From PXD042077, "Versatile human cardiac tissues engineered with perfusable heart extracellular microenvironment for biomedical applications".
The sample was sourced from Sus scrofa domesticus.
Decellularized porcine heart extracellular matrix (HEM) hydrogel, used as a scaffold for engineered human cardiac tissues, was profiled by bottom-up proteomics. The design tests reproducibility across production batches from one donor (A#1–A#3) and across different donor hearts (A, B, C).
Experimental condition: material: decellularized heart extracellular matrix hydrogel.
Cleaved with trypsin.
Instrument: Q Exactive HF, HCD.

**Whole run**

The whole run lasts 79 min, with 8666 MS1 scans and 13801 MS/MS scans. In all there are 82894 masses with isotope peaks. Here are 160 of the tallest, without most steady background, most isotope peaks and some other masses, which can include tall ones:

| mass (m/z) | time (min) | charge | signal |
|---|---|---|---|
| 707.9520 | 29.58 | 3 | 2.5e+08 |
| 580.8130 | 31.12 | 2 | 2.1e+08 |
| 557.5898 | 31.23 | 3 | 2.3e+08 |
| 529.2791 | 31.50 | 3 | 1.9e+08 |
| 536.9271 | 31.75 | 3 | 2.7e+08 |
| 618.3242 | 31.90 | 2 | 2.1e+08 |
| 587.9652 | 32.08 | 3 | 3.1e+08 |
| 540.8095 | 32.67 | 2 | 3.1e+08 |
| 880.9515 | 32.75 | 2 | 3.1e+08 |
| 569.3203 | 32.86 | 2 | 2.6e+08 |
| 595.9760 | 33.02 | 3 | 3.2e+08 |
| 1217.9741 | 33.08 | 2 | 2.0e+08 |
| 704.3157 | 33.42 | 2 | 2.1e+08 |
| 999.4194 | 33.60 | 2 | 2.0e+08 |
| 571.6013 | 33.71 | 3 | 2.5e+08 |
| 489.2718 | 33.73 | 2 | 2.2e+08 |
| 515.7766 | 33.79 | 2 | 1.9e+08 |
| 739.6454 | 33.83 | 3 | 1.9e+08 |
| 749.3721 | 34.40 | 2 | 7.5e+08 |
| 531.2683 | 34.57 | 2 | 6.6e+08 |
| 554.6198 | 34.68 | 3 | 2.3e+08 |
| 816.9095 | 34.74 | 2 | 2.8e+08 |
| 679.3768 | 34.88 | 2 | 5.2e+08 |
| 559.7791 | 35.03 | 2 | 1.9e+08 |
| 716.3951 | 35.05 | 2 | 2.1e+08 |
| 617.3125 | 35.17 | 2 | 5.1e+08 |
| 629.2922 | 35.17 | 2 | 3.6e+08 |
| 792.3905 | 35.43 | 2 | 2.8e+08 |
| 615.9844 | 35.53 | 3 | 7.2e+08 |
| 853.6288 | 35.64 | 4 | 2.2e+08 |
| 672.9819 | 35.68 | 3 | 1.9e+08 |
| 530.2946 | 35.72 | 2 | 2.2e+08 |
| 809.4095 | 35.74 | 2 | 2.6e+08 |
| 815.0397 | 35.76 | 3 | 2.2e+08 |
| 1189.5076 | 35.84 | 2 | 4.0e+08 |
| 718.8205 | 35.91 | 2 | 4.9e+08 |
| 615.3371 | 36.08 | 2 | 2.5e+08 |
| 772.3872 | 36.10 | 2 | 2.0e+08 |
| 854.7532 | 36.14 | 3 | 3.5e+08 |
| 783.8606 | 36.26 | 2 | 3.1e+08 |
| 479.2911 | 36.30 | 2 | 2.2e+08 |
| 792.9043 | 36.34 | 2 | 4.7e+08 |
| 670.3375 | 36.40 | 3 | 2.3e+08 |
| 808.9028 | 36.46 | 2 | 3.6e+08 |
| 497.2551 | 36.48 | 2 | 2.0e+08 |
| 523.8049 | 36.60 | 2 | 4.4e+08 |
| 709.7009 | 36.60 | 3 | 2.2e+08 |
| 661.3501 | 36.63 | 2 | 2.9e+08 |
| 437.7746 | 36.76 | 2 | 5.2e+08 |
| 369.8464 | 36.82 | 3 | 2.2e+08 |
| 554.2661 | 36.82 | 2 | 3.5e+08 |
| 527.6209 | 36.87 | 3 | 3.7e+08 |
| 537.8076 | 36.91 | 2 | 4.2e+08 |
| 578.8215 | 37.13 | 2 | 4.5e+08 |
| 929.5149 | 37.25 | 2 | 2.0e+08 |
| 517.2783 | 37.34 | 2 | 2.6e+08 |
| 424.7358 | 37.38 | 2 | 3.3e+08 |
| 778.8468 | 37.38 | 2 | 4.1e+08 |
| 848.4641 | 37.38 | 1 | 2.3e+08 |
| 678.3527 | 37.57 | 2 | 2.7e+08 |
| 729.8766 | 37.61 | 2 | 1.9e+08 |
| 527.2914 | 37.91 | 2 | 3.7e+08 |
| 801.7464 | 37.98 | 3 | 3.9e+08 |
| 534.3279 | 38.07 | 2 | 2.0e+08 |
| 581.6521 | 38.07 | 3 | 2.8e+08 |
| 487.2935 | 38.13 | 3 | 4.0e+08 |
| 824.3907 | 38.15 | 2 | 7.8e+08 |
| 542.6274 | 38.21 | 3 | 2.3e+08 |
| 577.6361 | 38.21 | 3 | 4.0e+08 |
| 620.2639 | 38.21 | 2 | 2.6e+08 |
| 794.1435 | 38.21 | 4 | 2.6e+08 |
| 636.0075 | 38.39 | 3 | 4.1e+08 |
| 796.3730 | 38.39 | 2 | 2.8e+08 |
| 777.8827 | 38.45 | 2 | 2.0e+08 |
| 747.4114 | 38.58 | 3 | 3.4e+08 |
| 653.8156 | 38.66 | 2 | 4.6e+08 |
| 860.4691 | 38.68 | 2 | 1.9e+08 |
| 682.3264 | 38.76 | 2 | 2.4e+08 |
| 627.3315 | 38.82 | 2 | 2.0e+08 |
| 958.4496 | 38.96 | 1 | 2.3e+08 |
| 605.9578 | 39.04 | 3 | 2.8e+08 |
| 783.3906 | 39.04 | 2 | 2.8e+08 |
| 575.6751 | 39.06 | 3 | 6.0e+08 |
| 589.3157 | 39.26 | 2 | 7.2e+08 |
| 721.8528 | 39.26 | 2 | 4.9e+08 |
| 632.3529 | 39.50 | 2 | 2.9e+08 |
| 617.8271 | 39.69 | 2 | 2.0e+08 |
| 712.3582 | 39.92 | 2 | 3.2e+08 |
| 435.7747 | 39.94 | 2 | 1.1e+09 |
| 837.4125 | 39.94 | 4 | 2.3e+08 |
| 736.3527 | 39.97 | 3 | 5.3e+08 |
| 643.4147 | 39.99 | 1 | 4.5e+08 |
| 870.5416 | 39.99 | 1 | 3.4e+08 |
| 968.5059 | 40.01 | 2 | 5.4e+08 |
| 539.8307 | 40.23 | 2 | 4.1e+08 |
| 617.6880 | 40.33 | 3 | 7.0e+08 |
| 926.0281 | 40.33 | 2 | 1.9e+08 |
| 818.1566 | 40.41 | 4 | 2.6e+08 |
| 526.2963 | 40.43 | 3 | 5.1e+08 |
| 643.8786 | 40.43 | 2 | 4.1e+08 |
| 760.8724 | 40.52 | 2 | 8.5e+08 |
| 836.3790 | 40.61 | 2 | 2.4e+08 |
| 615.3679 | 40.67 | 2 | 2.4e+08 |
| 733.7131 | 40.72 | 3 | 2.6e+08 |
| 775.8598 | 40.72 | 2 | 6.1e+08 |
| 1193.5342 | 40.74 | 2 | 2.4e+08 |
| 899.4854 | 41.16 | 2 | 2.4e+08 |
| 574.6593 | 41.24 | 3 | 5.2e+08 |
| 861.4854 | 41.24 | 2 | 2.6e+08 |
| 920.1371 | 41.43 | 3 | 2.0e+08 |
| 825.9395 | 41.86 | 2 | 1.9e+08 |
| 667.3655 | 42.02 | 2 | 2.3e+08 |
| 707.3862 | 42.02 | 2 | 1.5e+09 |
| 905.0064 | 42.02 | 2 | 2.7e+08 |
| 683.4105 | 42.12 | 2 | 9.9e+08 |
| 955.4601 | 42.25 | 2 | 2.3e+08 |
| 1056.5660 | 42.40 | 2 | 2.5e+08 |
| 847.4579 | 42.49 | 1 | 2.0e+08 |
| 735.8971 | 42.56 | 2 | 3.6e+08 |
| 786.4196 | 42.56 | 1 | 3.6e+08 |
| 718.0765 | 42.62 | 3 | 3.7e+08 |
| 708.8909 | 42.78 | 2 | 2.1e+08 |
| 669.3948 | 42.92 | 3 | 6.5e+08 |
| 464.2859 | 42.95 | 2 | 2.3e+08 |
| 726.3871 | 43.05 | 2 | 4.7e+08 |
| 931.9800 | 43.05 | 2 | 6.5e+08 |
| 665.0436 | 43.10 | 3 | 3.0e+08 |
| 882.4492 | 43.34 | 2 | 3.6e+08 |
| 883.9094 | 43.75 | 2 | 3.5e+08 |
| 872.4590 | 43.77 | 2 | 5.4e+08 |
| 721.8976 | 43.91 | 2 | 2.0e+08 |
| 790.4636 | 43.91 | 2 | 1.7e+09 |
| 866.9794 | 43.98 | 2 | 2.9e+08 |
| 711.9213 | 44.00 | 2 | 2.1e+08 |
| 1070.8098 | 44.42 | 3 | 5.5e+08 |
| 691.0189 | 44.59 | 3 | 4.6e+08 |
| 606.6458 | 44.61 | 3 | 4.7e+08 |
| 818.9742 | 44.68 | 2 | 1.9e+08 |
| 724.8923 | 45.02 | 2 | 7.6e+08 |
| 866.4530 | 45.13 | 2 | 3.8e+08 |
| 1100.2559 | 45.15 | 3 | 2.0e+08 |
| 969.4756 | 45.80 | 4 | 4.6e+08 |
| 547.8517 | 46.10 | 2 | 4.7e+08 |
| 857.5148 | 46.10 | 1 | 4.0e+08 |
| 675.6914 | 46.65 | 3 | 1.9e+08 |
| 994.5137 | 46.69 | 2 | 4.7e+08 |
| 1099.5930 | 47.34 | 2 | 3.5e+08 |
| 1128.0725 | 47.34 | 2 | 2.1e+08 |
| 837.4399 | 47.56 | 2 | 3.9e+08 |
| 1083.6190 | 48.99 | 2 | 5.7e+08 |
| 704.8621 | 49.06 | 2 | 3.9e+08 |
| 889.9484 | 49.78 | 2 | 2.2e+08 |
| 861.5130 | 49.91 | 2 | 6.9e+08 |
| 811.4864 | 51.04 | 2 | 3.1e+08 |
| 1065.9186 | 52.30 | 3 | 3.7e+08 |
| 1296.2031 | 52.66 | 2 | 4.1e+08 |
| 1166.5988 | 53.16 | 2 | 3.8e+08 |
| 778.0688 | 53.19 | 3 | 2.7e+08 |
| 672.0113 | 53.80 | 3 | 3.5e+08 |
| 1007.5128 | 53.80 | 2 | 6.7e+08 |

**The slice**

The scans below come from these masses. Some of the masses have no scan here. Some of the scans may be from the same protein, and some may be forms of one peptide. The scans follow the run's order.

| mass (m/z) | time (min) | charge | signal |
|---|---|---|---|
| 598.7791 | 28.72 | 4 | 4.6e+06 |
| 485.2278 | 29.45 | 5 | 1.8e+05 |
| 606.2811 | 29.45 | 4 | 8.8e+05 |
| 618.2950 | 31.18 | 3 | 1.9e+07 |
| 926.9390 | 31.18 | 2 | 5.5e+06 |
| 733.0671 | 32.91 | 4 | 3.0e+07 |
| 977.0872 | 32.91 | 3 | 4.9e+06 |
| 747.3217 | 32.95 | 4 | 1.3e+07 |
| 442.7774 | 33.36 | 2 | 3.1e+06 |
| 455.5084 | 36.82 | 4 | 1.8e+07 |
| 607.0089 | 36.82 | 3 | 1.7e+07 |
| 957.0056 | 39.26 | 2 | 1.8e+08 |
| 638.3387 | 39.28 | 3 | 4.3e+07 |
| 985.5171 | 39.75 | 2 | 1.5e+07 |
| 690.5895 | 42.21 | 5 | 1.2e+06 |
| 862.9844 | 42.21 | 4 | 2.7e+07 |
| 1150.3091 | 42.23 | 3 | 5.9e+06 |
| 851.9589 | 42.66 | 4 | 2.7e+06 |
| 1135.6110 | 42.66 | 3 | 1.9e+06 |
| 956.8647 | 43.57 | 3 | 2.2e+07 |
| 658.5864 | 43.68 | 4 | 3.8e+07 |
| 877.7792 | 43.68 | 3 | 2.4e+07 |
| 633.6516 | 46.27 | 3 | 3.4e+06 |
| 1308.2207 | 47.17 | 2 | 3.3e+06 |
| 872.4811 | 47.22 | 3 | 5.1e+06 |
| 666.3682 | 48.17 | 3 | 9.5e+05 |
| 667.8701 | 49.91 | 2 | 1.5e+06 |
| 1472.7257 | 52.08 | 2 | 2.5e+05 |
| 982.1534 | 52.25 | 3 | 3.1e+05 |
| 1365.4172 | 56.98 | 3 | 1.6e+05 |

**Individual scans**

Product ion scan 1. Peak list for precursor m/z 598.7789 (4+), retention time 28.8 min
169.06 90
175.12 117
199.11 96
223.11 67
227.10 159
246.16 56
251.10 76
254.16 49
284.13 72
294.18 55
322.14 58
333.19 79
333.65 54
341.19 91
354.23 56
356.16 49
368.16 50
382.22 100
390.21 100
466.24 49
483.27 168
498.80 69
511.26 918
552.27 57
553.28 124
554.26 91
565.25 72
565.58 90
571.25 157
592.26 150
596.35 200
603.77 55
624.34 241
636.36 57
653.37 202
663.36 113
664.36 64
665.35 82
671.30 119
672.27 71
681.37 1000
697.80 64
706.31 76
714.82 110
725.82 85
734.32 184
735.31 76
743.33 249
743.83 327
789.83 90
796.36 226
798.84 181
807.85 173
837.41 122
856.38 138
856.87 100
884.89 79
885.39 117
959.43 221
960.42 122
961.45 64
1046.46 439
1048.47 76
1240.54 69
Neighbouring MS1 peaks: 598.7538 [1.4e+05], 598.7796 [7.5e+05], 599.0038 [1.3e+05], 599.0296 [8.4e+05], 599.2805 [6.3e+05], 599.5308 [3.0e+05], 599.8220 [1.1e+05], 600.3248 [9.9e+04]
Fragment assignments: y(1) 175.12 | y(3) 390.21 | y(4) 553.28 | y(6) 796.36 | y(7) 959.43 | y(8) 1046.46 | y(9)(2+) 592.26 | y(10) 1240.54 | y(11)(2+) 671.30 | y(12)(2+) 714.82 | y(13)(2+) 743.33 | y(14)(2+) 807.85 | y(16)(2+) 884.89 | b(2) 254.16 | b(4) 382.22 | b(5) 511.26 | b(6) 624.34 | b(7) 681.37 | b(7)(2+) 341.19 | b(17)(2+) 856.38 | b(17)(3+) 571.25 | y(12)-NH3(2+) 706.31 | y(13)-H2O(2+) 734.32 | y(14)-H2O(2+) 798.84 | b(7)-H2O 663.36 | a(4) 354.23 | a(5) 483.27 | a(6) 596.35 | a(7) 653.37 | internal PE-CO 199.11 | internal SY-CO 223.11 | internal PE 227.10 | internal SY 251.10 | internal GPE 284.13 | y(13)(2+) M+1 743.83 | y(16)(2+) M+1 885.39
Proposed sequence: RPGAELGPEGSTGHSYN(deam)QYSQR
Estimated confidence: low
Other possibilities: RPGAELGPEGSTGHSYNQ(deam)YSQR (low)
Same sequence; the site is what is uncertain.
Protein: Fibronectin (FN1, A0A8D1VDG8)

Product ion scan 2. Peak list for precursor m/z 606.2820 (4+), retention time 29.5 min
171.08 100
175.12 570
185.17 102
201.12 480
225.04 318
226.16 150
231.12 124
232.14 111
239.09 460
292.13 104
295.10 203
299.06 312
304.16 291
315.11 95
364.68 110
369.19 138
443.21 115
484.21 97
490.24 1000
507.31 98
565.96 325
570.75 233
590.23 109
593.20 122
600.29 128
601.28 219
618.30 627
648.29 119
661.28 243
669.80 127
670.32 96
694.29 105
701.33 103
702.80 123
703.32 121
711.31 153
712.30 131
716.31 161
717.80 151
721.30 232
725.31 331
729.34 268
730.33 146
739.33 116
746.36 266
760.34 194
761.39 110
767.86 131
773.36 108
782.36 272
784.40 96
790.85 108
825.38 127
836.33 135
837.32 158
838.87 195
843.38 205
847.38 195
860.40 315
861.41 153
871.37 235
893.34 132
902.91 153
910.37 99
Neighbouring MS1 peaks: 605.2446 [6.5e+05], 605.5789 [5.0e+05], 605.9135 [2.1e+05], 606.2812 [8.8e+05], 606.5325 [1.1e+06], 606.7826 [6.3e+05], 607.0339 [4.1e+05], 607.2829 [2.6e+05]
Fragment assignments: y(1) 175.12 | y(2) 304.16 | y(3) 490.24 | y(4) 618.30 | y(5) 746.36 | y(6) 860.40 | y(10)(2+) 701.33 | b(2) 226.16 | b(4) 443.21 | b(6) 721.30 | b(7) 836.33 | b(8) 893.34 | b(11)(2+) 661.28 | b(12)(2+) 725.31 | b(14)(2+) 838.87 | b(15)(2+) 902.91 | y(4)-H2O 600.29 | y(4)-NH3 601.28 | y(5)-NH3 729.34 | y(5)-H2O(2+) 364.68 | y(6)-NH3 843.38 | b(10)-H2O(2+) 570.75 | b(12)-H2O(2+) 716.31 | internal YQ 292.13 | internal PGC(cam) 315.11 | internal PGC(cam)YD 593.20
Proposed sequence: KPGC(cam)YDN(deam)GKHYQINQQWER
Estimated confidence: high
Protein: Fibronectin (FN1, A0A8D1VDG8)

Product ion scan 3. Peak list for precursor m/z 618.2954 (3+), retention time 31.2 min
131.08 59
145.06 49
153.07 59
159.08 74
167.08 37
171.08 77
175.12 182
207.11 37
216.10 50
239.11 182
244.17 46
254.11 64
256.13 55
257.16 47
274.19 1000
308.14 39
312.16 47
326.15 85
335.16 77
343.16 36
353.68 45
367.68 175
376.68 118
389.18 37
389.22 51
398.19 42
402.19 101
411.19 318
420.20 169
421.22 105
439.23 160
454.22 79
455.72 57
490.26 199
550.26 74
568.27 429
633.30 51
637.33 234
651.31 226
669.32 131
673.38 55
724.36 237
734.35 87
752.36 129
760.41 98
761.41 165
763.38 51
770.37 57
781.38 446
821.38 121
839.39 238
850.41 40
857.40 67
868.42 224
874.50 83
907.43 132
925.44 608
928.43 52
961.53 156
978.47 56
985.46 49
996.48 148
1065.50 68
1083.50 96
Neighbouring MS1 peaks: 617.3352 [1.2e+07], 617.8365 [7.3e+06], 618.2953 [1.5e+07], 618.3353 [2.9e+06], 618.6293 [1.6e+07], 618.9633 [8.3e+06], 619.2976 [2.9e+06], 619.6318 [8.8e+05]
Fragment assignments: y(1) 175.12 | y(2) 274.19 | y(4) 490.26 | y(5) 637.33 | y(6) 724.36 | y(7) 781.38 | y(8) 868.42 | y(9) 925.44 | y(10) 996.48 | y(11) 1083.50 | b(2) 239.11 | b(4) 439.23 | b(5) 568.27 | b(6) 669.32 | b(6)(2+) 335.16 | b(7) 770.37 | b(8) 857.40 | b(9) 928.43 | b(10) 985.46 | y(2)-NH3 257.16 | y(6)-H2O(2+) 353.68 | y(7)-H2O 763.38 | y(8)-H2O 850.41 | y(9)-H2O 907.43 | y(9)-H2O(2+) 454.22 | y(10)-H2O 978.47 | y(11)-H2O 1065.50 | b(3)-H2O 308.14 | b(4)-H2O 421.22 | b(5)-H2O 550.26 | b(6)-H2O 651.31 | b(6)-H2O(2+) 326.15 | b(7)-H2O 752.36 | b(7)-H2O(2+) 376.68 | b(8)-H2O 839.39 | b(8)-H2O(2+) 420.20 | b(9)-H2O(2+) 455.72 | internal SA-CO 131.08 | internal GS 145.06 | internal SA 159.08 | internal SAG 216.10
Proposed sequence: HTSLQ(deam)TTSAGSGSFTDVR
Estimated confidence: high
Protein: Fibronectin (FN1, A0A8D1VDG8)

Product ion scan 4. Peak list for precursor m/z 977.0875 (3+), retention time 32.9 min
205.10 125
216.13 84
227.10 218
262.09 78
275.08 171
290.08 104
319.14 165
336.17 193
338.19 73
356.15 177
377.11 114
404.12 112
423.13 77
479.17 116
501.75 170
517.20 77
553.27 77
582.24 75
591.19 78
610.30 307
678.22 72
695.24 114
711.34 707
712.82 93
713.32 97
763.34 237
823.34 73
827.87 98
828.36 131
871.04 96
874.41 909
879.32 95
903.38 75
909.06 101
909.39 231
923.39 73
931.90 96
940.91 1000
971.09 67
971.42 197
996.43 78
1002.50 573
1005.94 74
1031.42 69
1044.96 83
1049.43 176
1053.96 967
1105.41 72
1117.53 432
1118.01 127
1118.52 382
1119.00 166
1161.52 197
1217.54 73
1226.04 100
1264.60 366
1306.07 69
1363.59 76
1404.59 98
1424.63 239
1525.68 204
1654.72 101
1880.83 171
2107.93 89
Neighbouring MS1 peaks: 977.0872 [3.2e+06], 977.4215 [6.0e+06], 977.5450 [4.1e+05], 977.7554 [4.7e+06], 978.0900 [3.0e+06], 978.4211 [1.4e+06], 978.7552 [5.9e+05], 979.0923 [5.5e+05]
Fragment assignments: y(2) 338.19 | y(4) 553.27 | y(5) 610.30 | y(6) 711.34 | y(7) 874.41 | y(8) 1002.50 | y(8)(2+) 501.75 | y(9) 1117.53 | y(10) 1264.60 | y(11) 1424.63 | y(11)(2+) 712.82 | y(12) 1525.68 | y(12)(2+) 763.34 | y(13) 1654.72 | y(13)(2+) 827.87 | y(15)(2+) 940.91 | y(17)(2+) 1053.96 | y(18)(2+) 1118.01 | y(19)(2+) 1161.52 | y(20)(2+) 1226.04 | y(21)(2+) 1306.07 | y(21)(3+) 871.04 | y(22)(3+) 909.06 | b(2) 205.10 | b(3) 319.14 | b(4) 479.17 | b(6) 695.24 | b(7) 823.34 | b(9) 1049.43 | y(15)-H2O(2+) 931.90 | y(16)-H2O(2+) 996.43 | y(17)-H2O(2+) 1044.96 | b(5)-NH3 591.19 | b(6)-NH3 678.22 | b(9)-H2O 1031.42 | parent-H2O(3+) 971.09 | parent-NH3(3+) 971.42 | internal SK 216.13 | internal PE 227.10 | internal TC(cam) 262.09 | internal NC(cam) 275.08 | internal C(cam)E 290.08 | internal EPE 356.15 | internal C(cam)ES 377.11 | internal NC(cam)E 404.12 | internal C(cam)FD 423.13 | internal PEPEE 582.24 | y(11)(2+) M+1 713.32 | y(13)(2+) M+1 828.36 | y(22)(3+) M+1 909.39
Proposed sequence: GFNC(cam)ESKPEPEETC(cam)FDKYTGNTYR
Estimated confidence: high
Protein: Fibronectin (FN1, A0A8D1VDG8)

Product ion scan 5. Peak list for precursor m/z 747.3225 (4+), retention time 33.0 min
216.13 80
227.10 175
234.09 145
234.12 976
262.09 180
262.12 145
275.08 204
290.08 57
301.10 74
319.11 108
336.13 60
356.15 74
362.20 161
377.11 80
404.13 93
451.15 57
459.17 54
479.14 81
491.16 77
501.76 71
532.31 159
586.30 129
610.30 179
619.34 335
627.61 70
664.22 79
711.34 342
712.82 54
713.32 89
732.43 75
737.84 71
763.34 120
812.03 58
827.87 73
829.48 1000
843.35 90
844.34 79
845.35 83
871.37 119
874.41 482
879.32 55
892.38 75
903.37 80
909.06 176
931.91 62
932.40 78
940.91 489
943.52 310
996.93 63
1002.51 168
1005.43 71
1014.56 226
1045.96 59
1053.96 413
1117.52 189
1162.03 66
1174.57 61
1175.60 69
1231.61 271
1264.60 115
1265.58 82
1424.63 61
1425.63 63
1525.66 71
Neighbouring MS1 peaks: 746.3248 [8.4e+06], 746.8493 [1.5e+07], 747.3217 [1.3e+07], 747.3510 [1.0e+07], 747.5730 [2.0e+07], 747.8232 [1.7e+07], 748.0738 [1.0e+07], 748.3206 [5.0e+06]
Against scan 4, the neutral mass is about 57.02 Da heavier. Shared peaks include scan 4's y(11), y(11)(2+), y(12), y(12)(2+), y(13)(2+), y(15)(2+), y(17)(2+) and y(22)(3+). Shifted by that mass: that scan's b(2) to 262.12.
Fragment assignments: y(5) 610.30 | y(6) 711.34 | y(7) 874.41 | y(8) 1002.51 | y(8)(2+) 501.76 | y(9) 1117.52 | y(10) 1264.60 | y(11) 1424.63 | y(11)(2+) 712.82 | y(12) 1525.66 | y(12)(2+) 763.34 | y(13)(2+) 827.87 | y(14)(2+) 892.38 | y(15)(2+) 940.91 | y(15)(3+) 627.61 | y(16)(2+) 1005.43 | y(17)(2+) 1053.96 | y(22)(3+) 909.06 | b(2) 262.12 | y(15)-H2O(2+) 931.91 | y(15)-NH3(2+) 932.40 | y(16)-NH3(2+) 996.93 | a(2) 234.12 | internal SK 216.13 | internal PE 227.10 | internal TC(cam)-CO 234.09 | internal TC(cam) 262.09 | internal NC(cam) 275.08 | internal C(cam)E 290.08 | internal EPE 356.15 | internal C(cam)ES 377.11 | internal NC(cam)E 404.13 | internal NC(cam)ES 491.16 | y(11)(2+) M+1 713.32 | y(11) M+1 1425.63
Proposed sequence: (cam)-GFNC(cam)ESKPEPEETC(cam)FDKYTGNTYR
Estimated confidence: low
Protein: Fibronectin (FN1, A0A8D1VDG8), if the peptide is right

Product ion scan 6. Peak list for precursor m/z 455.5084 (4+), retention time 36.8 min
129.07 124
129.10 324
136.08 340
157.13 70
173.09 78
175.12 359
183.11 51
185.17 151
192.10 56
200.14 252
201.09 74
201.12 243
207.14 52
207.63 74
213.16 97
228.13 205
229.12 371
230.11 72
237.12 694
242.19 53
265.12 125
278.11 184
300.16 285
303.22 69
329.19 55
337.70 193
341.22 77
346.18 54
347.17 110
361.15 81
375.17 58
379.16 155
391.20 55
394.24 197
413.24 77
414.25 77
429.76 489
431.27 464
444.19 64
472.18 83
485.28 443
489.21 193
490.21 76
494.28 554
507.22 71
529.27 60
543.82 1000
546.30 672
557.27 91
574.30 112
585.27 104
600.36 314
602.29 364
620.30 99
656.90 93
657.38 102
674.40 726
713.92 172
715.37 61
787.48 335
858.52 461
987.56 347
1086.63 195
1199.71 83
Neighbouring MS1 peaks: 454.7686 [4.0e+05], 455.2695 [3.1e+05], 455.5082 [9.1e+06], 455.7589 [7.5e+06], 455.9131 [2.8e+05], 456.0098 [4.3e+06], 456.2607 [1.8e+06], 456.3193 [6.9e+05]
Fragment assignments: y(1) 175.12 | y(2) 303.22 | y(3) 431.27 | y(4) 546.30 | y(5) 674.40 | y(5)(2+) 337.70 | y(6) 787.48 | y(6)(2+) 394.24 | y(7) 858.52 | y(7)(2+) 429.76 | y(8) 987.56 | y(8)(2+) 494.28 | y(9) 1086.63 | y(9)(2+) 543.82 | y(10) 1199.71 | y(10)(2+) 600.36 | y(11)(2+) 656.90 | y(12)(2+) 713.92 | b(2) 129.07 | b(3) 230.11 | b(5) 507.22 | b(6) 620.30 | y(3)-NH3 414.25 | y(3)-NH3(2+) 207.63 | y(4)-NH3 529.27 | y(5)-NH3(2+) 329.19 | y(8)-H2O(2+) 485.28 | b(4)-H2O 375.17 | b(5)-H2O 489.21 | b(6)-H2O 602.29 | b(7)-H2O 715.37 | internal AT 173.09 | internal IV-CO 185.17 | internal NI-CO 200.14 | internal EA 201.09 | internal VE-CO 201.12 | internal IV 213.16 | internal NI 228.13 | internal VE 229.12 | internal TY-CO 237.12 | internal LK 242.19 | internal TY 265.12 | internal YN 278.11 | internal VEA 300.16 | internal NII 341.22 | internal TYN-H2O 361.15 | internal TYN 379.16 | internal YNI 391.20 | internal IVEA 413.24 | imm. Y 136.08
Proposed sequence: GATYNIIVEALKDQKR
Estimated confidence: high
Protein: Fibronectin (FN1, A0A8D1VDG8)

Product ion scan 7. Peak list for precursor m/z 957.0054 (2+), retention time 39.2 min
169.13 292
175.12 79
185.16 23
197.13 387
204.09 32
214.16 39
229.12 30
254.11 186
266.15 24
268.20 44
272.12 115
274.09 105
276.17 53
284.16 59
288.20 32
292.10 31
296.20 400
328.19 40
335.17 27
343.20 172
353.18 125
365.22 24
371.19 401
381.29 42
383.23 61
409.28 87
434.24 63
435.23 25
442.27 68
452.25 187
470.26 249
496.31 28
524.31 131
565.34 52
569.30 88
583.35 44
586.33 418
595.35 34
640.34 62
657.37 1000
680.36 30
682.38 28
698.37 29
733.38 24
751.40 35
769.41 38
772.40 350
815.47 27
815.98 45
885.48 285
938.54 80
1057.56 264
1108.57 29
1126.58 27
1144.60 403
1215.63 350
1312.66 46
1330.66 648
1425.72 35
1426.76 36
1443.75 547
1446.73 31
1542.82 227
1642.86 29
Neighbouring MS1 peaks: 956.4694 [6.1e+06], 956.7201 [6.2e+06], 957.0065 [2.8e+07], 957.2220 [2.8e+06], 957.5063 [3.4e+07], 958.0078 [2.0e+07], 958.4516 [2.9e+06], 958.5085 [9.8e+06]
Fragment assignments: y(1) 175.12 | y(2) 288.20 | y(5) 586.33 | y(6) 657.37 | y(7) 772.40 | y(8) 885.48 | y(10) 1057.56 | y(11) 1144.60 | y(12) 1215.63 | y(13) 1330.66 | y(14) 1443.75 | y(15) 1542.82 | b(3) 272.12 | b(4) 371.19 | b(5) 470.26 | b(6) 583.35 | b(7) 698.37 | b(8) 769.41 | y(5)-NH3 569.30 | y(6)-NH3 640.34 | y(11)-H2O 1126.58 | y(13)-H2O 1312.66 | y(14)-H2O 1425.72 | b(3)-H2O 254.11 | b(4)-H2O 353.18 | b(5)-H2O 452.25 | b(6)-H2O 565.34 | b(7)-H2O 680.36 | b(8)-H2O 751.40 | a(4) 343.20 | internal PV-CO 169.13 | internal PV 197.13 | internal ID 229.12 | internal SPV-H2O 266.15 | internal SPV 284.16 | internal PVV 296.20 | internal VID 328.19 | internal SPVV 383.23 | internal PVVI 409.28 | internal PVVID 524.31 | internal PVVIDA 595.35
Proposed sequence: SSPVVIDASTAIDAPSNLR
Estimated confidence: high
Protein: Fibronectin (FN1, A0A8D1VDG8)

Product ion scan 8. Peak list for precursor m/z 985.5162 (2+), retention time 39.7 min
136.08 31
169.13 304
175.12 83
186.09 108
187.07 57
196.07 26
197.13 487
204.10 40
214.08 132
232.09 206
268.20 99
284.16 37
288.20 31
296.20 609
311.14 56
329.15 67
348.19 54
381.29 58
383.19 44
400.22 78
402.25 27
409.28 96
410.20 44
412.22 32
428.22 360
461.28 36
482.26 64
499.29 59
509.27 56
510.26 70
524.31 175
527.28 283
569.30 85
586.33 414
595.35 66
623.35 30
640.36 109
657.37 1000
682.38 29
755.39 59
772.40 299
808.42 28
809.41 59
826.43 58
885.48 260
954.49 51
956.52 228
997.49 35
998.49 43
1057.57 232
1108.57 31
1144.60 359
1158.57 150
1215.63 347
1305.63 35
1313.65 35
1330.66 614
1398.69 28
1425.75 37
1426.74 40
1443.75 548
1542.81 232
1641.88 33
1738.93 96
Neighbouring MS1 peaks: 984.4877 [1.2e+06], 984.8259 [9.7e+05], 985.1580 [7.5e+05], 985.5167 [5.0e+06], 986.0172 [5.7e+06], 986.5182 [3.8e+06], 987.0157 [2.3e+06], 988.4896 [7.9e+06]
Fragment assignments: y(1) 175.12 | y(2) 288.20 | y(3) 402.25 | y(5) 586.33 | y(6) 657.37 | y(7) 772.40 | y(8) 885.48 | y(9) 956.52 | y(10) 1057.57 | y(11) 1144.60 | y(12) 1215.63 | y(13) 1330.66 | y(14) 1443.75 | y(15) 1542.81 | y(16) 1641.88 | y(17) 1738.93 | b(2) 232.09 | b(3) 329.15 | b(4) 428.22 | b(5) 527.28 | b(6) 640.36 | b(8) 826.43 | b(13) 1313.65 | y(5)-NH3 569.30 | y(14)-H2O 1425.75 | b(2)-H2O 214.08 | b(3)-H2O 311.14 | b(4)-H2O 410.20 | b(5)-H2O 509.27 | b(8)-H2O 808.42 | a(2) 204.10 | a(4) 400.22 | a(5) 499.29 | internal PV-CO 169.13 | internal DA 187.07 | internal PV 197.13 | internal SPV 284.16 | internal PVV 296.20 | internal PVVI 409.28 | internal PSNL 412.22 | internal PVVID 524.31 | internal PVVIDA 595.35
Proposed sequence: (cam)-SSPVVIDASTAIDAPSNLR
Estimated confidence: low
Protein: Fibronectin (FN1, A0A8D1VDG8), if the peptide is right

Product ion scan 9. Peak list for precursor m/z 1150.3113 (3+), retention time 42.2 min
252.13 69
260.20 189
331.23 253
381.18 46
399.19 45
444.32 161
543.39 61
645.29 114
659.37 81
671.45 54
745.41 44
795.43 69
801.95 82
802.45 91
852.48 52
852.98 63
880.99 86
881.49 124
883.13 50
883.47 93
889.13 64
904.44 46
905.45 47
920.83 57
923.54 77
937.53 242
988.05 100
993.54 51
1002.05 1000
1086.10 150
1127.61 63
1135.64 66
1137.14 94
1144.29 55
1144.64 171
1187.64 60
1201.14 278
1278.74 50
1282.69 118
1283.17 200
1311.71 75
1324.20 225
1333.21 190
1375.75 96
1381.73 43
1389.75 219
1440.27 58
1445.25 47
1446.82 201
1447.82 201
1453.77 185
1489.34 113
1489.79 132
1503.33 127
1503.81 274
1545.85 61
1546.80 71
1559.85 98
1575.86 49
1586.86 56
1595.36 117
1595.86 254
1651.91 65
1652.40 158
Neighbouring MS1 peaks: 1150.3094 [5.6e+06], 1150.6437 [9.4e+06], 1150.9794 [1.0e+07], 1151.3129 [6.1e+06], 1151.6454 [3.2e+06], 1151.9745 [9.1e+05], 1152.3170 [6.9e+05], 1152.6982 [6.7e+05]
Fragment assignments: y(2) 260.20 | y(3) 331.23 | y(4) 444.32 | y(5) 543.39 | y(6) 671.45 | y(11) 1278.74 | y(13) 1446.82 | y(14) 1575.86 | b(12)(2+) 659.37 | b(14)(2+) 745.41 | b(15)(2+) 801.95 | b(16)(2+) 852.48 | b(17)(2+) 880.99 | b(18)(2+) 937.53 | b(19)(2+) 1002.05 | b(21)(2+) 1086.10 | b(23)(2+) 1201.14 | b(24)(2+) 1282.69 | b(25)(2+) 1333.21 | b(26)(2+) 1389.75 | b(27)(2+) 1453.77 | b(29)(2+) 1559.85 | b(30)(2+) 1595.36 | b(31)(2+) 1651.91 | b(19)-NH3(2+) 993.54 | b(22)-H2O(2+) 1127.61 | b(25)-H2O(2+) 1324.20 | b(27)-NH3(2+) 1445.25 | b(30)-NH3(2+) 1586.86 | parent-H2O(3+) 1144.29 | parent-NH3(3+) 1144.64 | internal EPAT 399.19 | b(15)(2+) M+1 802.45 | b(16)(2+) M+1 852.98 | b(17)(2+) M+1 881.49 | y(13) M+1 1447.82 | b(30)(2+) M+1 1595.86 | b(31)(2+) M+1 1652.40
Proposed sequence: EVVPRPRPGVTEATITGLEPATEYTIQVIALK
Estimated confidence: high
Protein: Fibronectin (FN1, A0A8D1VDG8)

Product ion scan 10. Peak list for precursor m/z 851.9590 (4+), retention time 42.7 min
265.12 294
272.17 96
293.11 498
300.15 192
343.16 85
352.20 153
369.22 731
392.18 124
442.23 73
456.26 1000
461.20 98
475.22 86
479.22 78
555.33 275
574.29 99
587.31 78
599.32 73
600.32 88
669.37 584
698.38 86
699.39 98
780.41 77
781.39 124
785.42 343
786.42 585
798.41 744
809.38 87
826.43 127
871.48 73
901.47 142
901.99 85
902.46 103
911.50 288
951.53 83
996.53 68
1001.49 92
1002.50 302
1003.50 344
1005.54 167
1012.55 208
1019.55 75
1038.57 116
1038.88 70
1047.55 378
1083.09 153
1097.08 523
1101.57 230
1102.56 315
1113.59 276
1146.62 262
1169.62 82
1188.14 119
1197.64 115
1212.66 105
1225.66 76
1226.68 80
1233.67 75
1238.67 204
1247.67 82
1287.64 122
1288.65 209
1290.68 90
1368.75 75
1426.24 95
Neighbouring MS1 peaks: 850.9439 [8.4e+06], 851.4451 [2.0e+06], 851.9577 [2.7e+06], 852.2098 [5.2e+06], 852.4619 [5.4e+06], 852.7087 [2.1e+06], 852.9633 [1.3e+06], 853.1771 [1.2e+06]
Fragment assignments: y(2) 272.17 | y(3) 369.22 | y(4) 456.26 | y(5) 555.33 | y(6) 669.37 | y(7) 798.41 | y(8) 911.50 | y(9) 1012.55 | y(10) 1113.59 | y(11) 1212.66 | y(13) 1368.75 | y(22)(2+) 1169.62 | y(23)(2+) 1233.67 | b(2) 293.11 | b(3) 392.18 | b(4) 479.22 | b(19)(2+) 1047.55 | b(20)(2+) 1097.08 | b(21)(2+) 1146.62 | b(23)(2+) 1247.67 | y(3)-NH3 352.20 | y(7)-H2O 780.41 | y(7)-NH3 781.39 | y(17)-H2O(2+) 901.99 | y(19)-NH3(2+) 996.53 | b(4)-H2O 461.20 | b(5)-H2O 574.29 | b(22)-H2O(2+) 1188.14 | a(2) 265.12 | internal ENV 343.16
Proposed sequence: YEVSIYALKDTLTSRPAQGVVTTLENVSPPR
Estimated confidence: high
Protein: Fibronectin (FN1, A0A8D1VDG8)

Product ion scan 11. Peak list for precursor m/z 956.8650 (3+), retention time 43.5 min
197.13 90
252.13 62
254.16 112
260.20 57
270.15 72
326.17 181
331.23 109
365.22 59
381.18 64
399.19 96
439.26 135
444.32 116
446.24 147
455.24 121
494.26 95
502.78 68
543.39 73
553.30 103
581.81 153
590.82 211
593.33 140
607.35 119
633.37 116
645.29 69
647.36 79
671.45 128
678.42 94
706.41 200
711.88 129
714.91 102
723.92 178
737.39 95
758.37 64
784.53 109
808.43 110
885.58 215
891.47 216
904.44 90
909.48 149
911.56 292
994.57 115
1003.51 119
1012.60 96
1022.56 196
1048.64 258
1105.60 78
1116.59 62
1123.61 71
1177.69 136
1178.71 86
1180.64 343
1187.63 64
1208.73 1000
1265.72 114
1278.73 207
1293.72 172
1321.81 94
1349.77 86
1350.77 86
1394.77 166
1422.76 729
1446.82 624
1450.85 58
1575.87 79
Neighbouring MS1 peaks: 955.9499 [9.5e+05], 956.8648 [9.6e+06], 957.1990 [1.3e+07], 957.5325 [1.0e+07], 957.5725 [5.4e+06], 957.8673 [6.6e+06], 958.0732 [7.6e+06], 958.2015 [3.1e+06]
Against scan 9, the neutral mass is about 580.34 Da lighter. Shared peaks include that scan's y(2), y(3), y(4), y(5), y(6), y(11), y(13) and y(14). Shifted by that mass, divided by the ion's charge: that scan's b(14)(2+) to 455.24 (b(9)(2+) here), b(17)(2+) to 590.82 (b(12)(2+) here), b(18)(2+) to 647.36 (b(13)(2+) here), b(19)(2+) to 711.88 (b(14)(2+) here).
Fragment assignments: y(2) 260.20 | y(3) 331.23 | y(4) 444.32 | y(5) 543.39 | y(6) 671.45 | y(7) 784.53 | y(8) 885.58 | y(9) 1048.64 | y(10) 1177.69 | y(11) 1278.73 | y(12) 1349.77 | y(13) 1446.82 | y(13)(2+) 723.92 | y(14) 1575.87 | b(2) 254.16 | b(7) 737.39 | b(8) 808.43 | b(9) 909.48 | b(9)(2+) 455.24 | b(10) 1022.56 | b(11) 1123.61 | b(12) 1180.64 | b(12)(2+) 590.82 | b(13) 1293.72 | b(13)(2+) 647.36 | b(14) 1422.76 | b(14)(2+) 711.88 | y(13)-H2O(2+) 714.91 | b(9)-H2O 891.47 | b(9)-H2O(2+) 446.24 | b(10)-H2O(2+) 502.78 | b(11)-H2O 1105.60 | b(11)-H2O(2+) 553.30 | b(12)-H2O(2+) 581.81 | a(10) 994.57 | a(13) 1265.72 | a(14) 1394.77 | internal PAT-H2O 252.13 | internal PAT 270.15 | internal EPAT 399.19 | y(12) M+1 1350.77
Proposed sequence: PRPGVTEATITGLEPATEYTIQVIALK
Estimated confidence: high
Protein: Fibronectin (FN1, A0A8D1VDG8)

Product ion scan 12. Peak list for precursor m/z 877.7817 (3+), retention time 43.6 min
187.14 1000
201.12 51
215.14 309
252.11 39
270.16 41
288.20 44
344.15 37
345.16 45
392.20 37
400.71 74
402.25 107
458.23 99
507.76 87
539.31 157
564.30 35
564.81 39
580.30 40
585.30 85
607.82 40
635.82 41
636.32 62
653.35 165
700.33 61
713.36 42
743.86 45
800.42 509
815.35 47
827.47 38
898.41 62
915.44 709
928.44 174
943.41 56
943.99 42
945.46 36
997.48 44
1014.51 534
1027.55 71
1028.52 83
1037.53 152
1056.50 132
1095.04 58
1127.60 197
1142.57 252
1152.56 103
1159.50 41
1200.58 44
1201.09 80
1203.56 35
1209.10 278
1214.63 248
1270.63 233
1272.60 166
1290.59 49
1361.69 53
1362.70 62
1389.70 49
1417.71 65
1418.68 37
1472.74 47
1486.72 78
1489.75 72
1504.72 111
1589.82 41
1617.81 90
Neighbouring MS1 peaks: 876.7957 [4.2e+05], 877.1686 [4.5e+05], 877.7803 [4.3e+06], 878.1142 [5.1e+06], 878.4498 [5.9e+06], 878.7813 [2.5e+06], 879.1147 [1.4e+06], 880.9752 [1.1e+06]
Fragment assignments: y(2) 288.20 | y(3) 402.25 | y(4) 539.31 | y(4)(2+) 270.16 | y(5) 653.35 | y(6) 800.42 | y(6)(2+) 400.71 | y(7) 915.44 | y(7)(2+) 458.23 | y(8) 1014.51 | y(8)(2+) 507.76 | y(9) 1127.60 | y(9)(2+) 564.30 | y(10) 1214.63 | y(10)(2+) 607.82 | y(11) 1361.69 | y(12) 1489.75 | y(17)(2+) 1037.53 | y(18)(2+) 1095.04 | y(19)(2+) 1152.56 | y(20)(2+) 1209.10 | b(2) 215.14 | b(7) 827.47 | b(9) 1027.55 | b(10) 1142.57 | b(11) 1270.63 | b(11)(2+) 635.82 | b(12) 1417.71 | b(13) 1504.72 | b(14) 1617.81 | y(5)-NH3 636.32 | y(6)-NH3(2+) 392.20 | y(8)-NH3 997.48 | y(12)-NH3 1472.74 | y(17)-H2O(2+) 1028.52 | y(20)-NH3(2+) 1200.58 | b(13)-H2O 1486.72 | b(13)-H2O(2+) 743.86 | a(2) 187.14 | a(12) 1389.70 | a(14) 1589.82 | internal SL 201.12 | internal NH 252.11 | internal LDD 344.15 | y(9)(2+) M+1 564.81 | y(20)-NH3(2+) M+1 1201.09 | y(11) M+1 1362.70
Proposed sequence: TILDDLRAEDQFSLVDFNHNIR
Estimated confidence: high
Protein: Inter-alpha-trypsin inhibitor heavy chain H2 (ITIH2, O02668)

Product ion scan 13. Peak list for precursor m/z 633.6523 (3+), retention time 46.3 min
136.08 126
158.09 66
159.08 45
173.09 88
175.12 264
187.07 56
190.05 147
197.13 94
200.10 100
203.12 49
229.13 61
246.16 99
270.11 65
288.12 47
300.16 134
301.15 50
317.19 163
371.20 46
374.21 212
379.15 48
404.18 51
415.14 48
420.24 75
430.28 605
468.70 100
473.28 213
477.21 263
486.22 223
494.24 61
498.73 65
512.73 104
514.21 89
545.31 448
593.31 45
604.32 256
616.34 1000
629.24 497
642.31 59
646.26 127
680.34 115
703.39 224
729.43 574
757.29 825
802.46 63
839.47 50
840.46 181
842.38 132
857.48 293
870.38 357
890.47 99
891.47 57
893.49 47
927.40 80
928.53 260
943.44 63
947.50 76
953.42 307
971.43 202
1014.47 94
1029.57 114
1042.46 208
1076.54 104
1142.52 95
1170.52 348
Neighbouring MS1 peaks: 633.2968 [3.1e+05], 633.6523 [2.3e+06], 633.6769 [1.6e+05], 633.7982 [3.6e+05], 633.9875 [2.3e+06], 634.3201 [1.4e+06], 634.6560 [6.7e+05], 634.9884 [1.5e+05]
Fragment assignments: y(1) 175.12 | y(2) 246.16 | y(3) 317.19 | y(4) 374.21 | y(5) 473.28 | y(6) 604.32 | y(7) 703.39 | y(8) 802.46 | b(2) 187.07 | b(3) 288.12 | y(1)-NH3 158.09 | y(2)-NH3 229.13 | b(3)-H2O 270.11 | a(2) 159.08 | imm. Y 136.08
Proposed sequence: DATLQDMGTYVVMVGAAR selected as M+1
Estimated confidence: fairly high

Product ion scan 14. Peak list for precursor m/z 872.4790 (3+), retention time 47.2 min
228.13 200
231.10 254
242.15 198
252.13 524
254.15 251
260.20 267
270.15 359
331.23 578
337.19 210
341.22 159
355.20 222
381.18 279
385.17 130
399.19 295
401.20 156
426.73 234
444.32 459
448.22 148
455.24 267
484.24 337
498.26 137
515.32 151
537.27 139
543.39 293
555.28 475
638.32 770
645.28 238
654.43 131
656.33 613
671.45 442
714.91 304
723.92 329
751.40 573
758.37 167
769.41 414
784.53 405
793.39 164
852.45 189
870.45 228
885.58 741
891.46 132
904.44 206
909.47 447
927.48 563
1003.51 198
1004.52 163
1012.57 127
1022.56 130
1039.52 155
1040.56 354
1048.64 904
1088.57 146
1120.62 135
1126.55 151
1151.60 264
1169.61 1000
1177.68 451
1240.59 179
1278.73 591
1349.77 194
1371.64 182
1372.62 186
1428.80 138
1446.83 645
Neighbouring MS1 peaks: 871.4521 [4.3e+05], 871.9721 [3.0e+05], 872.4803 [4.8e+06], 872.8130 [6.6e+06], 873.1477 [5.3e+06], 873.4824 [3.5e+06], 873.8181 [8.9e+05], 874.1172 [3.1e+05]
Against scan 11, the neutral mass is about 253.16 Da lighter. Recurring here: that scan's y(7), y(8), y(9), y(10), y(11), y(12), y(13) and y(13)(2+). Shifted by that mass: scan 11's b(7) to 484.24 (b(5) here), b(8) to 555.28 (b(6) here), b(9) to 656.33 (b(7) here), b(10) to 769.41 (b(8) here), b(11) to 870.45 (b(9) here).
Fragment assignments: y(2) 260.20 | y(3) 331.23 | y(4) 444.32 | y(5) 543.39 | y(6) 671.45 | y(7) 784.53 | y(8) 885.58 | y(9) 1048.64 | y(10) 1177.68 | y(11) 1278.73 | y(12) 1349.77 | y(13) 1446.83 | y(13)(2+) 723.92 | b(3) 254.15 | b(4) 355.20 | b(5) 484.24 | b(6) 555.28 | b(7) 656.33 | b(8) 769.41 | b(9) 870.45 | b(10) 927.48 | b(11) 1040.56 | b(12) 1169.61 | y(6)-NH3 654.43 | y(13)-H2O 1428.80 | y(13)-H2O(2+) 714.91 | b(4)-H2O 337.19 | b(6)-H2O 537.27 | b(7)-H2O 638.32 | b(8)-H2O 751.40 | b(9)-H2O 852.45 | b(10)-H2O 909.47 | b(11)-H2O 1022.56 | b(12)-H2O 1151.60 | a(11) 1012.57 | internal QV 228.13 | internal TE 231.10 | internal IQ 242.15 | internal PAT-H2O 252.13 | internal PAT 270.15 | internal IQV 341.22 | internal EPAT 399.19 | internal VTEA 401.20
Proposed sequence: PGVTEATITGLEPATEYTIQVIALK
Estimated confidence: high
Protein: Fibronectin (FN1, A0A8D1VDG8)

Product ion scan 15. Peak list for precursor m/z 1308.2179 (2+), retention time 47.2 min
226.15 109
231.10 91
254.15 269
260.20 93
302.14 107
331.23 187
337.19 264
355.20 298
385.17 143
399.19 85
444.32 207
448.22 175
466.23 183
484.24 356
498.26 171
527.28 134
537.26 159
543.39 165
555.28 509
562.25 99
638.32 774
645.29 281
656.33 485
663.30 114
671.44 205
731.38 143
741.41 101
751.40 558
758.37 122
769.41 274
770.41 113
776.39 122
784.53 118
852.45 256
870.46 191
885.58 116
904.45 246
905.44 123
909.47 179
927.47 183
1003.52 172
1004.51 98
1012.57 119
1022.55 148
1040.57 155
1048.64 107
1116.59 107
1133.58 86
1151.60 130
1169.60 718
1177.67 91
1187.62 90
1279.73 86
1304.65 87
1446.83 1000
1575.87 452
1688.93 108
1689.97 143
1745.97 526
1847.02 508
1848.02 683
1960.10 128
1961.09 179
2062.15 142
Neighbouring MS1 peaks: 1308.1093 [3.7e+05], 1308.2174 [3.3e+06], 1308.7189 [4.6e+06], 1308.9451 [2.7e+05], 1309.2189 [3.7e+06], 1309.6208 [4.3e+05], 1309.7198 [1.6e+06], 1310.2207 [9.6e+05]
The same neutral mass as scan 14, at another charge and at about the same time. Shared peaks include that scan's y(4), y(5), y(6), y(7), y(8), y(9), y(10) and y(13).
Fragment assignments: y(2) 260.20 | y(3) 331.23 | y(4) 444.32 | y(5) 543.39 | y(6) 671.44 | y(7) 784.53 | y(8) 885.58 | y(9) 1048.64 | y(10) 1177.67 | y(13) 1446.83 | y(14) 1575.87 | y(15) 1688.93 | y(16) 1745.97 | y(17) 1847.02 | y(18) 1960.10 | b(3) 254.15 | b(4) 355.20 | b(5) 484.24 | b(6) 555.28 | b(7) 656.33 | b(8) 769.41 | b(9) 870.46 | b(10) 927.47 | b(11) 1040.57 | b(12) 1169.60 | b(4)-H2O 337.19 | b(5)-H2O 466.23 | b(6)-H2O 537.26 | b(7)-H2O 638.32 | b(8)-H2O 751.40 | b(9)-H2O 852.45 | b(10)-H2O 909.47 | b(11)-H2O 1022.55 | b(12)-H2O 1151.60 | a(3) 226.15 | a(6) 527.28 | a(8) 741.41 | a(11) 1012.57 | internal TE 231.10 | internal TEA 302.14 | internal EPAT 399.19 | internal PATEY 562.25 | internal PATEYT 663.30 | y(17) M+1 1848.02 | y(18) M+1 1961.09
Proposed sequence: PGVTEATITGLEPATEYTIQVIALK
Estimated confidence: high
Protein: Fibronectin (FN1, A0A8D1VDG8)

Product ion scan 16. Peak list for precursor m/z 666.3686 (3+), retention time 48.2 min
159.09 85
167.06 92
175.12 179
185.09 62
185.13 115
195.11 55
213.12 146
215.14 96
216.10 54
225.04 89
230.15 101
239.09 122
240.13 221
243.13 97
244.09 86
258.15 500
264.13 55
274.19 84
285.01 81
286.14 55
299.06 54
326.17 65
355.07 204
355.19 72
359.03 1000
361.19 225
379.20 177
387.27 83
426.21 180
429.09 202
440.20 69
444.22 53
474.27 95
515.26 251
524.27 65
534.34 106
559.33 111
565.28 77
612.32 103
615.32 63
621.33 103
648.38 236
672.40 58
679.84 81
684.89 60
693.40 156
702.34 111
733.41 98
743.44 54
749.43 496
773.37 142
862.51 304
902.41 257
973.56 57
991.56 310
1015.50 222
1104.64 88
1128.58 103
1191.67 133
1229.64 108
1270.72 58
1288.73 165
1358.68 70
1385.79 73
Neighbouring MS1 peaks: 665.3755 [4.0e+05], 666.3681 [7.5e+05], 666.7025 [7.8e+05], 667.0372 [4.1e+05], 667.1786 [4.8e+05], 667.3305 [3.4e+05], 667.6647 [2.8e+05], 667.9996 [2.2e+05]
Fragment assignments: y(1) 175.12 | y(2) 274.19 | y(3) 387.27 | y(4) 534.34 | y(5) 648.38 | y(6) 749.43 | y(7) 862.51 | y(8) 991.56 | y(9) 1104.64 | y(10) 1191.67 | y(11) 1288.73 | y(12) 1385.79 | y(12)(2+) 693.40 | b(2) 258.15 | b(3) 444.22 | b(4) 515.26 | b(5) 612.32 | y(8)-H2O 973.56 | y(11)-H2O 1270.72 | y(13)-NH3(2+) 733.41 | b(2)-H2O 240.13 | b(3)-H2O 426.21 | a(2) 230.15 | internal PS 185.09 | internal PP 195.11 | internal LT 215.14 | internal TN 216.10 | internal IE 243.13 | internal PPPS 379.20 | internal NFLV 474.27 | internal PPSIE 524.27 | internal PPPSIE 621.33 | imm. W 159.09
Proposed sequence: (cam)-VTWAPPPSIELTNFLVR
Estimated confidence: medium
Protein: Fibronectin (FN1, A0A8D1VDG8), if the peptide is right

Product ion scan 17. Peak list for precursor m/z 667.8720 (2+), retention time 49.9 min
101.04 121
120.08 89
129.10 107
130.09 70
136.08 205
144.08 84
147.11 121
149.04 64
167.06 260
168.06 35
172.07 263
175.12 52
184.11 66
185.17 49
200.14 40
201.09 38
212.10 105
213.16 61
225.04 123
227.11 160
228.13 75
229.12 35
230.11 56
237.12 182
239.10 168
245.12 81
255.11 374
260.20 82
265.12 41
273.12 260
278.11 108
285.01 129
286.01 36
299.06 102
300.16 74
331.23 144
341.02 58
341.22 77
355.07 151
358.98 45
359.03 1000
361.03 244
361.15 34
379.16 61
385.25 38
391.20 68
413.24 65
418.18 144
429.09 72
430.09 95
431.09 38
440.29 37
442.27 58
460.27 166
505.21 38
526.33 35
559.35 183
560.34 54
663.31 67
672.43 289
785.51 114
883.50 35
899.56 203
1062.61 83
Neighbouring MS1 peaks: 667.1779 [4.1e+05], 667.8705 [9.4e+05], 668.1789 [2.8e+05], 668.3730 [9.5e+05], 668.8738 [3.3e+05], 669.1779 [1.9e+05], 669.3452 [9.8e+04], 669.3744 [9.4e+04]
Fragment assignments: y(1) 147.11 | y(2) 260.20 | y(3) 331.23 | y(4) 460.27 | y(5) 559.35 | y(6) 672.43 | y(7) 785.51 | y(8) 899.56 | y(9) 1062.61 | b(1) 101.04 | b(2) 172.07 | b(3) 273.12 | b(6) 663.31 | y(1)-H2O 129.10 | y(1)-NH3 130.09 | y(4)-H2O 442.27 | b(3)-H2O 255.11 | b(4)-H2O 418.18 | a(2) 144.08 | a(3) 245.12 | internal IV-CO 185.17 | internal NI-CO 200.14 | internal EA 201.09 | internal IV 213.16 | internal NI 228.13 | internal VE 229.12 | internal TY-CO 237.12 | internal TY 265.12 | internal YN 278.11 | internal VEA 300.16 | internal NII 341.22 | internal TYN-H2O 361.15 | internal TYN 379.16 | internal YNI 391.20 | internal IVEA 413.24 | internal NIIV 440.29 | imm. Y 136.08
Proposed sequence: (carb)-GATYNIIVEALK
Estimated confidence: fairly high
Protein: Fibronectin (FN1, A0A8D1VDG8)

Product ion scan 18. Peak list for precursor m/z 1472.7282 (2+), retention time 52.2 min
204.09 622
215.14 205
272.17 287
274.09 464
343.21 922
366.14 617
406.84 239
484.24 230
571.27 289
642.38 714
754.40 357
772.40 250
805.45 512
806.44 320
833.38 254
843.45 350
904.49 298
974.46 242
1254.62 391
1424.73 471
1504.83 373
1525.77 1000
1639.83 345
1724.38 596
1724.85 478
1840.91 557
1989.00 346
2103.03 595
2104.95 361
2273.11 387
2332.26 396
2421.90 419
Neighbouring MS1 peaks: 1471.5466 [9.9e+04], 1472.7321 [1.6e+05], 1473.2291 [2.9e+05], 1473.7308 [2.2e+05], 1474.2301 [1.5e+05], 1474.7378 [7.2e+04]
Fragment assignments: y(2) 272.17 | y(3) 343.21 | y(5) 642.38 | y(6) 805.45 | y(7) 904.49 | y(12) 1424.73 | y(13) 1525.77 | y(16) 1840.91 | y(18) 2103.03 | y(20) 2273.11 | b(6) 571.27 | y(13)-H2O(2+) 754.40 | internal IT 215.14 | internal PTGID 484.24
Proposed sequence: TGLDSPTGIDFSDITANSFTVYWIAPR
Estimated confidence: fairly high
Protein: Fibronectin (FN1, A0A8D1VDG8)

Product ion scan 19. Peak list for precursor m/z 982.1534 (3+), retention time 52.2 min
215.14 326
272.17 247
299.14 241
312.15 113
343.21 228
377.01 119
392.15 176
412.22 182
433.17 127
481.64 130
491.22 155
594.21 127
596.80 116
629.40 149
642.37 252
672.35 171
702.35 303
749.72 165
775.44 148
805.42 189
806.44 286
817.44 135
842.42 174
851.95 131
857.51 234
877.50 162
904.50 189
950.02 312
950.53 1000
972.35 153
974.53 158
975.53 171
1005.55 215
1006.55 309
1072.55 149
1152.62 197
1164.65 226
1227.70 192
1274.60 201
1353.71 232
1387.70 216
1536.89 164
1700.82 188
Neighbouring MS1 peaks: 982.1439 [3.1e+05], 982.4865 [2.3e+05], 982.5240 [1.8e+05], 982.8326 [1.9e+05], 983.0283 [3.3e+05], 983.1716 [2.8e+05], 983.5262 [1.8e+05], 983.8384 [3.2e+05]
Same neutral mass as scan 18, in a different charge state and at about the same time. Recurring here: scan 18's y(2), y(3), y(5) and y(7).
Fragment assignments: y(2) 272.17 | y(3) 343.21 | y(5) 642.37 | y(6) 805.42 | y(7) 904.50 | y(8) 1005.55 | y(9) 1152.62 | y(11) 1353.71 | b(9) 842.42
Proposed sequence: TGLDSPTGIDFSDITANSFTVYWIAPR
Estimated confidence: fairly high
Protein: Fibronectin (FN1, A0A8D1VDG8)

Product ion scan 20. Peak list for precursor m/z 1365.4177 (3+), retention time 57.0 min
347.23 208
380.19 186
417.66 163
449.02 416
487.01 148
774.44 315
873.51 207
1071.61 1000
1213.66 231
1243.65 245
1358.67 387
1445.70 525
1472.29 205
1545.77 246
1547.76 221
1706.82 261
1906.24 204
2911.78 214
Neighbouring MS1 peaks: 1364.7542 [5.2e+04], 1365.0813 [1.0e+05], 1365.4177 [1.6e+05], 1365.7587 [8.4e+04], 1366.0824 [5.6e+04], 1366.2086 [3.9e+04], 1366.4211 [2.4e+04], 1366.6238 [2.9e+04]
Fragment assignments: y(3) 347.23 | y(7) 774.44 | y(8) 873.51 | y(10) 1071.61 | y(12) 1243.65 | y(13) 1358.67 | y(14) 1445.70 | b(11) 1213.66
Proposed sequence: AIFILNEANNLGLLDPNSVSLIILVSDGDPTVGELQLSK selected as M+2
Estimated confidence: low
Protein: Inter-alpha-trypsin inhibitor heavy chain H2 (ITIH2, O02668), if the peptide is right

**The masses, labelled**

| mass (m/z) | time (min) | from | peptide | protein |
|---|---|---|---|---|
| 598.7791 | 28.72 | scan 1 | RPGAELGPEGSTGHSYN(deam)QYSQR (site uncertain) | FN1 |
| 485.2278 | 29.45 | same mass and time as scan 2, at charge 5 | KPGC(cam)YDN(deam)GKHYQINQQWER | FN1 |
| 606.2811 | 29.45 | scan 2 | KPGC(cam)YDN(deam)GKHYQINQQWER | FN1 |
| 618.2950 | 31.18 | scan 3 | HTSLQ(deam)TTSAGSGSFTDVR | FN1 |
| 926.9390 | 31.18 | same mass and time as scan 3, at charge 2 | HTSLQ(deam)TTSAGSGSFTDVR | FN1 |
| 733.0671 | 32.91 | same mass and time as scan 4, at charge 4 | GFNC(cam)ESKPEPEETC(cam)FDKYTGNTYR | FN1 |
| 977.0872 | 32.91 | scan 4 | GFNC(cam)ESKPEPEETC(cam)FDKYTGNTYR | FN1 |
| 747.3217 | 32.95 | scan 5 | (cam)-GFNC(cam)ESKPEPEETC(cam)FDKYTGNTYR (uncertain) | FN1, if the peptide is right |
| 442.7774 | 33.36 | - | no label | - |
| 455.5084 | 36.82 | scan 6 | GATYNIIVEALKDQKR | FN1 |
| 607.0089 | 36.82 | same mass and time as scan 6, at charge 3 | GATYNIIVEALKDQKR | FN1 |
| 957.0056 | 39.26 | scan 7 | SSPVVIDASTAIDAPSNLR | FN1 |
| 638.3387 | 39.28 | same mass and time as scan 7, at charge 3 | SSPVVIDASTAIDAPSNLR | FN1 |
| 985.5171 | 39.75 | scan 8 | (cam)-SSPVVIDASTAIDAPSNLR (only a guess) | FN1, if the peptide is right |
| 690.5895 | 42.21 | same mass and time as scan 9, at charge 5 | EVVPRPRPGVTEATITGLEPATEYTIQVIALK | FN1 |
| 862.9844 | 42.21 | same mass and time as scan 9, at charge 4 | EVVPRPRPGVTEATITGLEPATEYTIQVIALK | FN1 |
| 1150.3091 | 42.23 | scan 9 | EVVPRPRPGVTEATITGLEPATEYTIQVIALK | FN1 |
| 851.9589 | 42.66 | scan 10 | YEVSIYALKDTLTSRPAQGVVTTLENVSPPR | FN1 |
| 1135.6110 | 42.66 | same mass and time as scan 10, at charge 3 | YEVSIYALKDTLTSRPAQGVVTTLENVSPPR | FN1 |
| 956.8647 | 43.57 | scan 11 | PRPGVTEATITGLEPATEYTIQVIALK | FN1 |
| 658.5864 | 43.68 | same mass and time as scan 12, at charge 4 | TILDDLRAEDQFSLVDFNHNIR | ITIH2 |
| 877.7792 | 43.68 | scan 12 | TILDDLRAEDQFSLVDFNHNIR | ITIH2 |
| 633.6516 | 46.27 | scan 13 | DATLQDMGTYVVMVGAAR selected as M+1 | - |
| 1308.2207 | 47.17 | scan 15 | PGVTEATITGLEPATEYTIQVIALK | FN1 |
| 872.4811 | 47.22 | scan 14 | PGVTEATITGLEPATEYTIQVIALK | FN1 |
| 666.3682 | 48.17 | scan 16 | (cam)-VTWAPPPSIELTNFLVR (uncertain) | FN1, if the peptide is right |
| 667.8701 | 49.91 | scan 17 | (carb)-GATYNIIVEALK | FN1 |
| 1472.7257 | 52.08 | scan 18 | TGLDSPTGIDFSDITANSFTVYWIAPR | FN1 |
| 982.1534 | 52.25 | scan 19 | TGLDSPTGIDFSDITANSFTVYWIAPR | FN1 |
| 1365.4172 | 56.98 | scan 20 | AIFILNEANNLGLLDPNSVSLIILVSDGDPTVGELQLSK selected as M+2 (uncertain) | ITIH2, if the peptide is right |

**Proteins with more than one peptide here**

- Scans 1, 2, 3, 4, 6, 7, 9, 10, 11, 14, 15, 17, 18 and 19: 12 peptides of Fibronectin (FN1, A0A8D1VDG8). These scans cover residues 49-67, 84-107, 274-291, 1448-1474, 1880-1910, 1984-2002, 2038-2069, 2257-2272 and 2427-2448 of its 2478 residues. Scans 5, 8 and 16 may belong here too.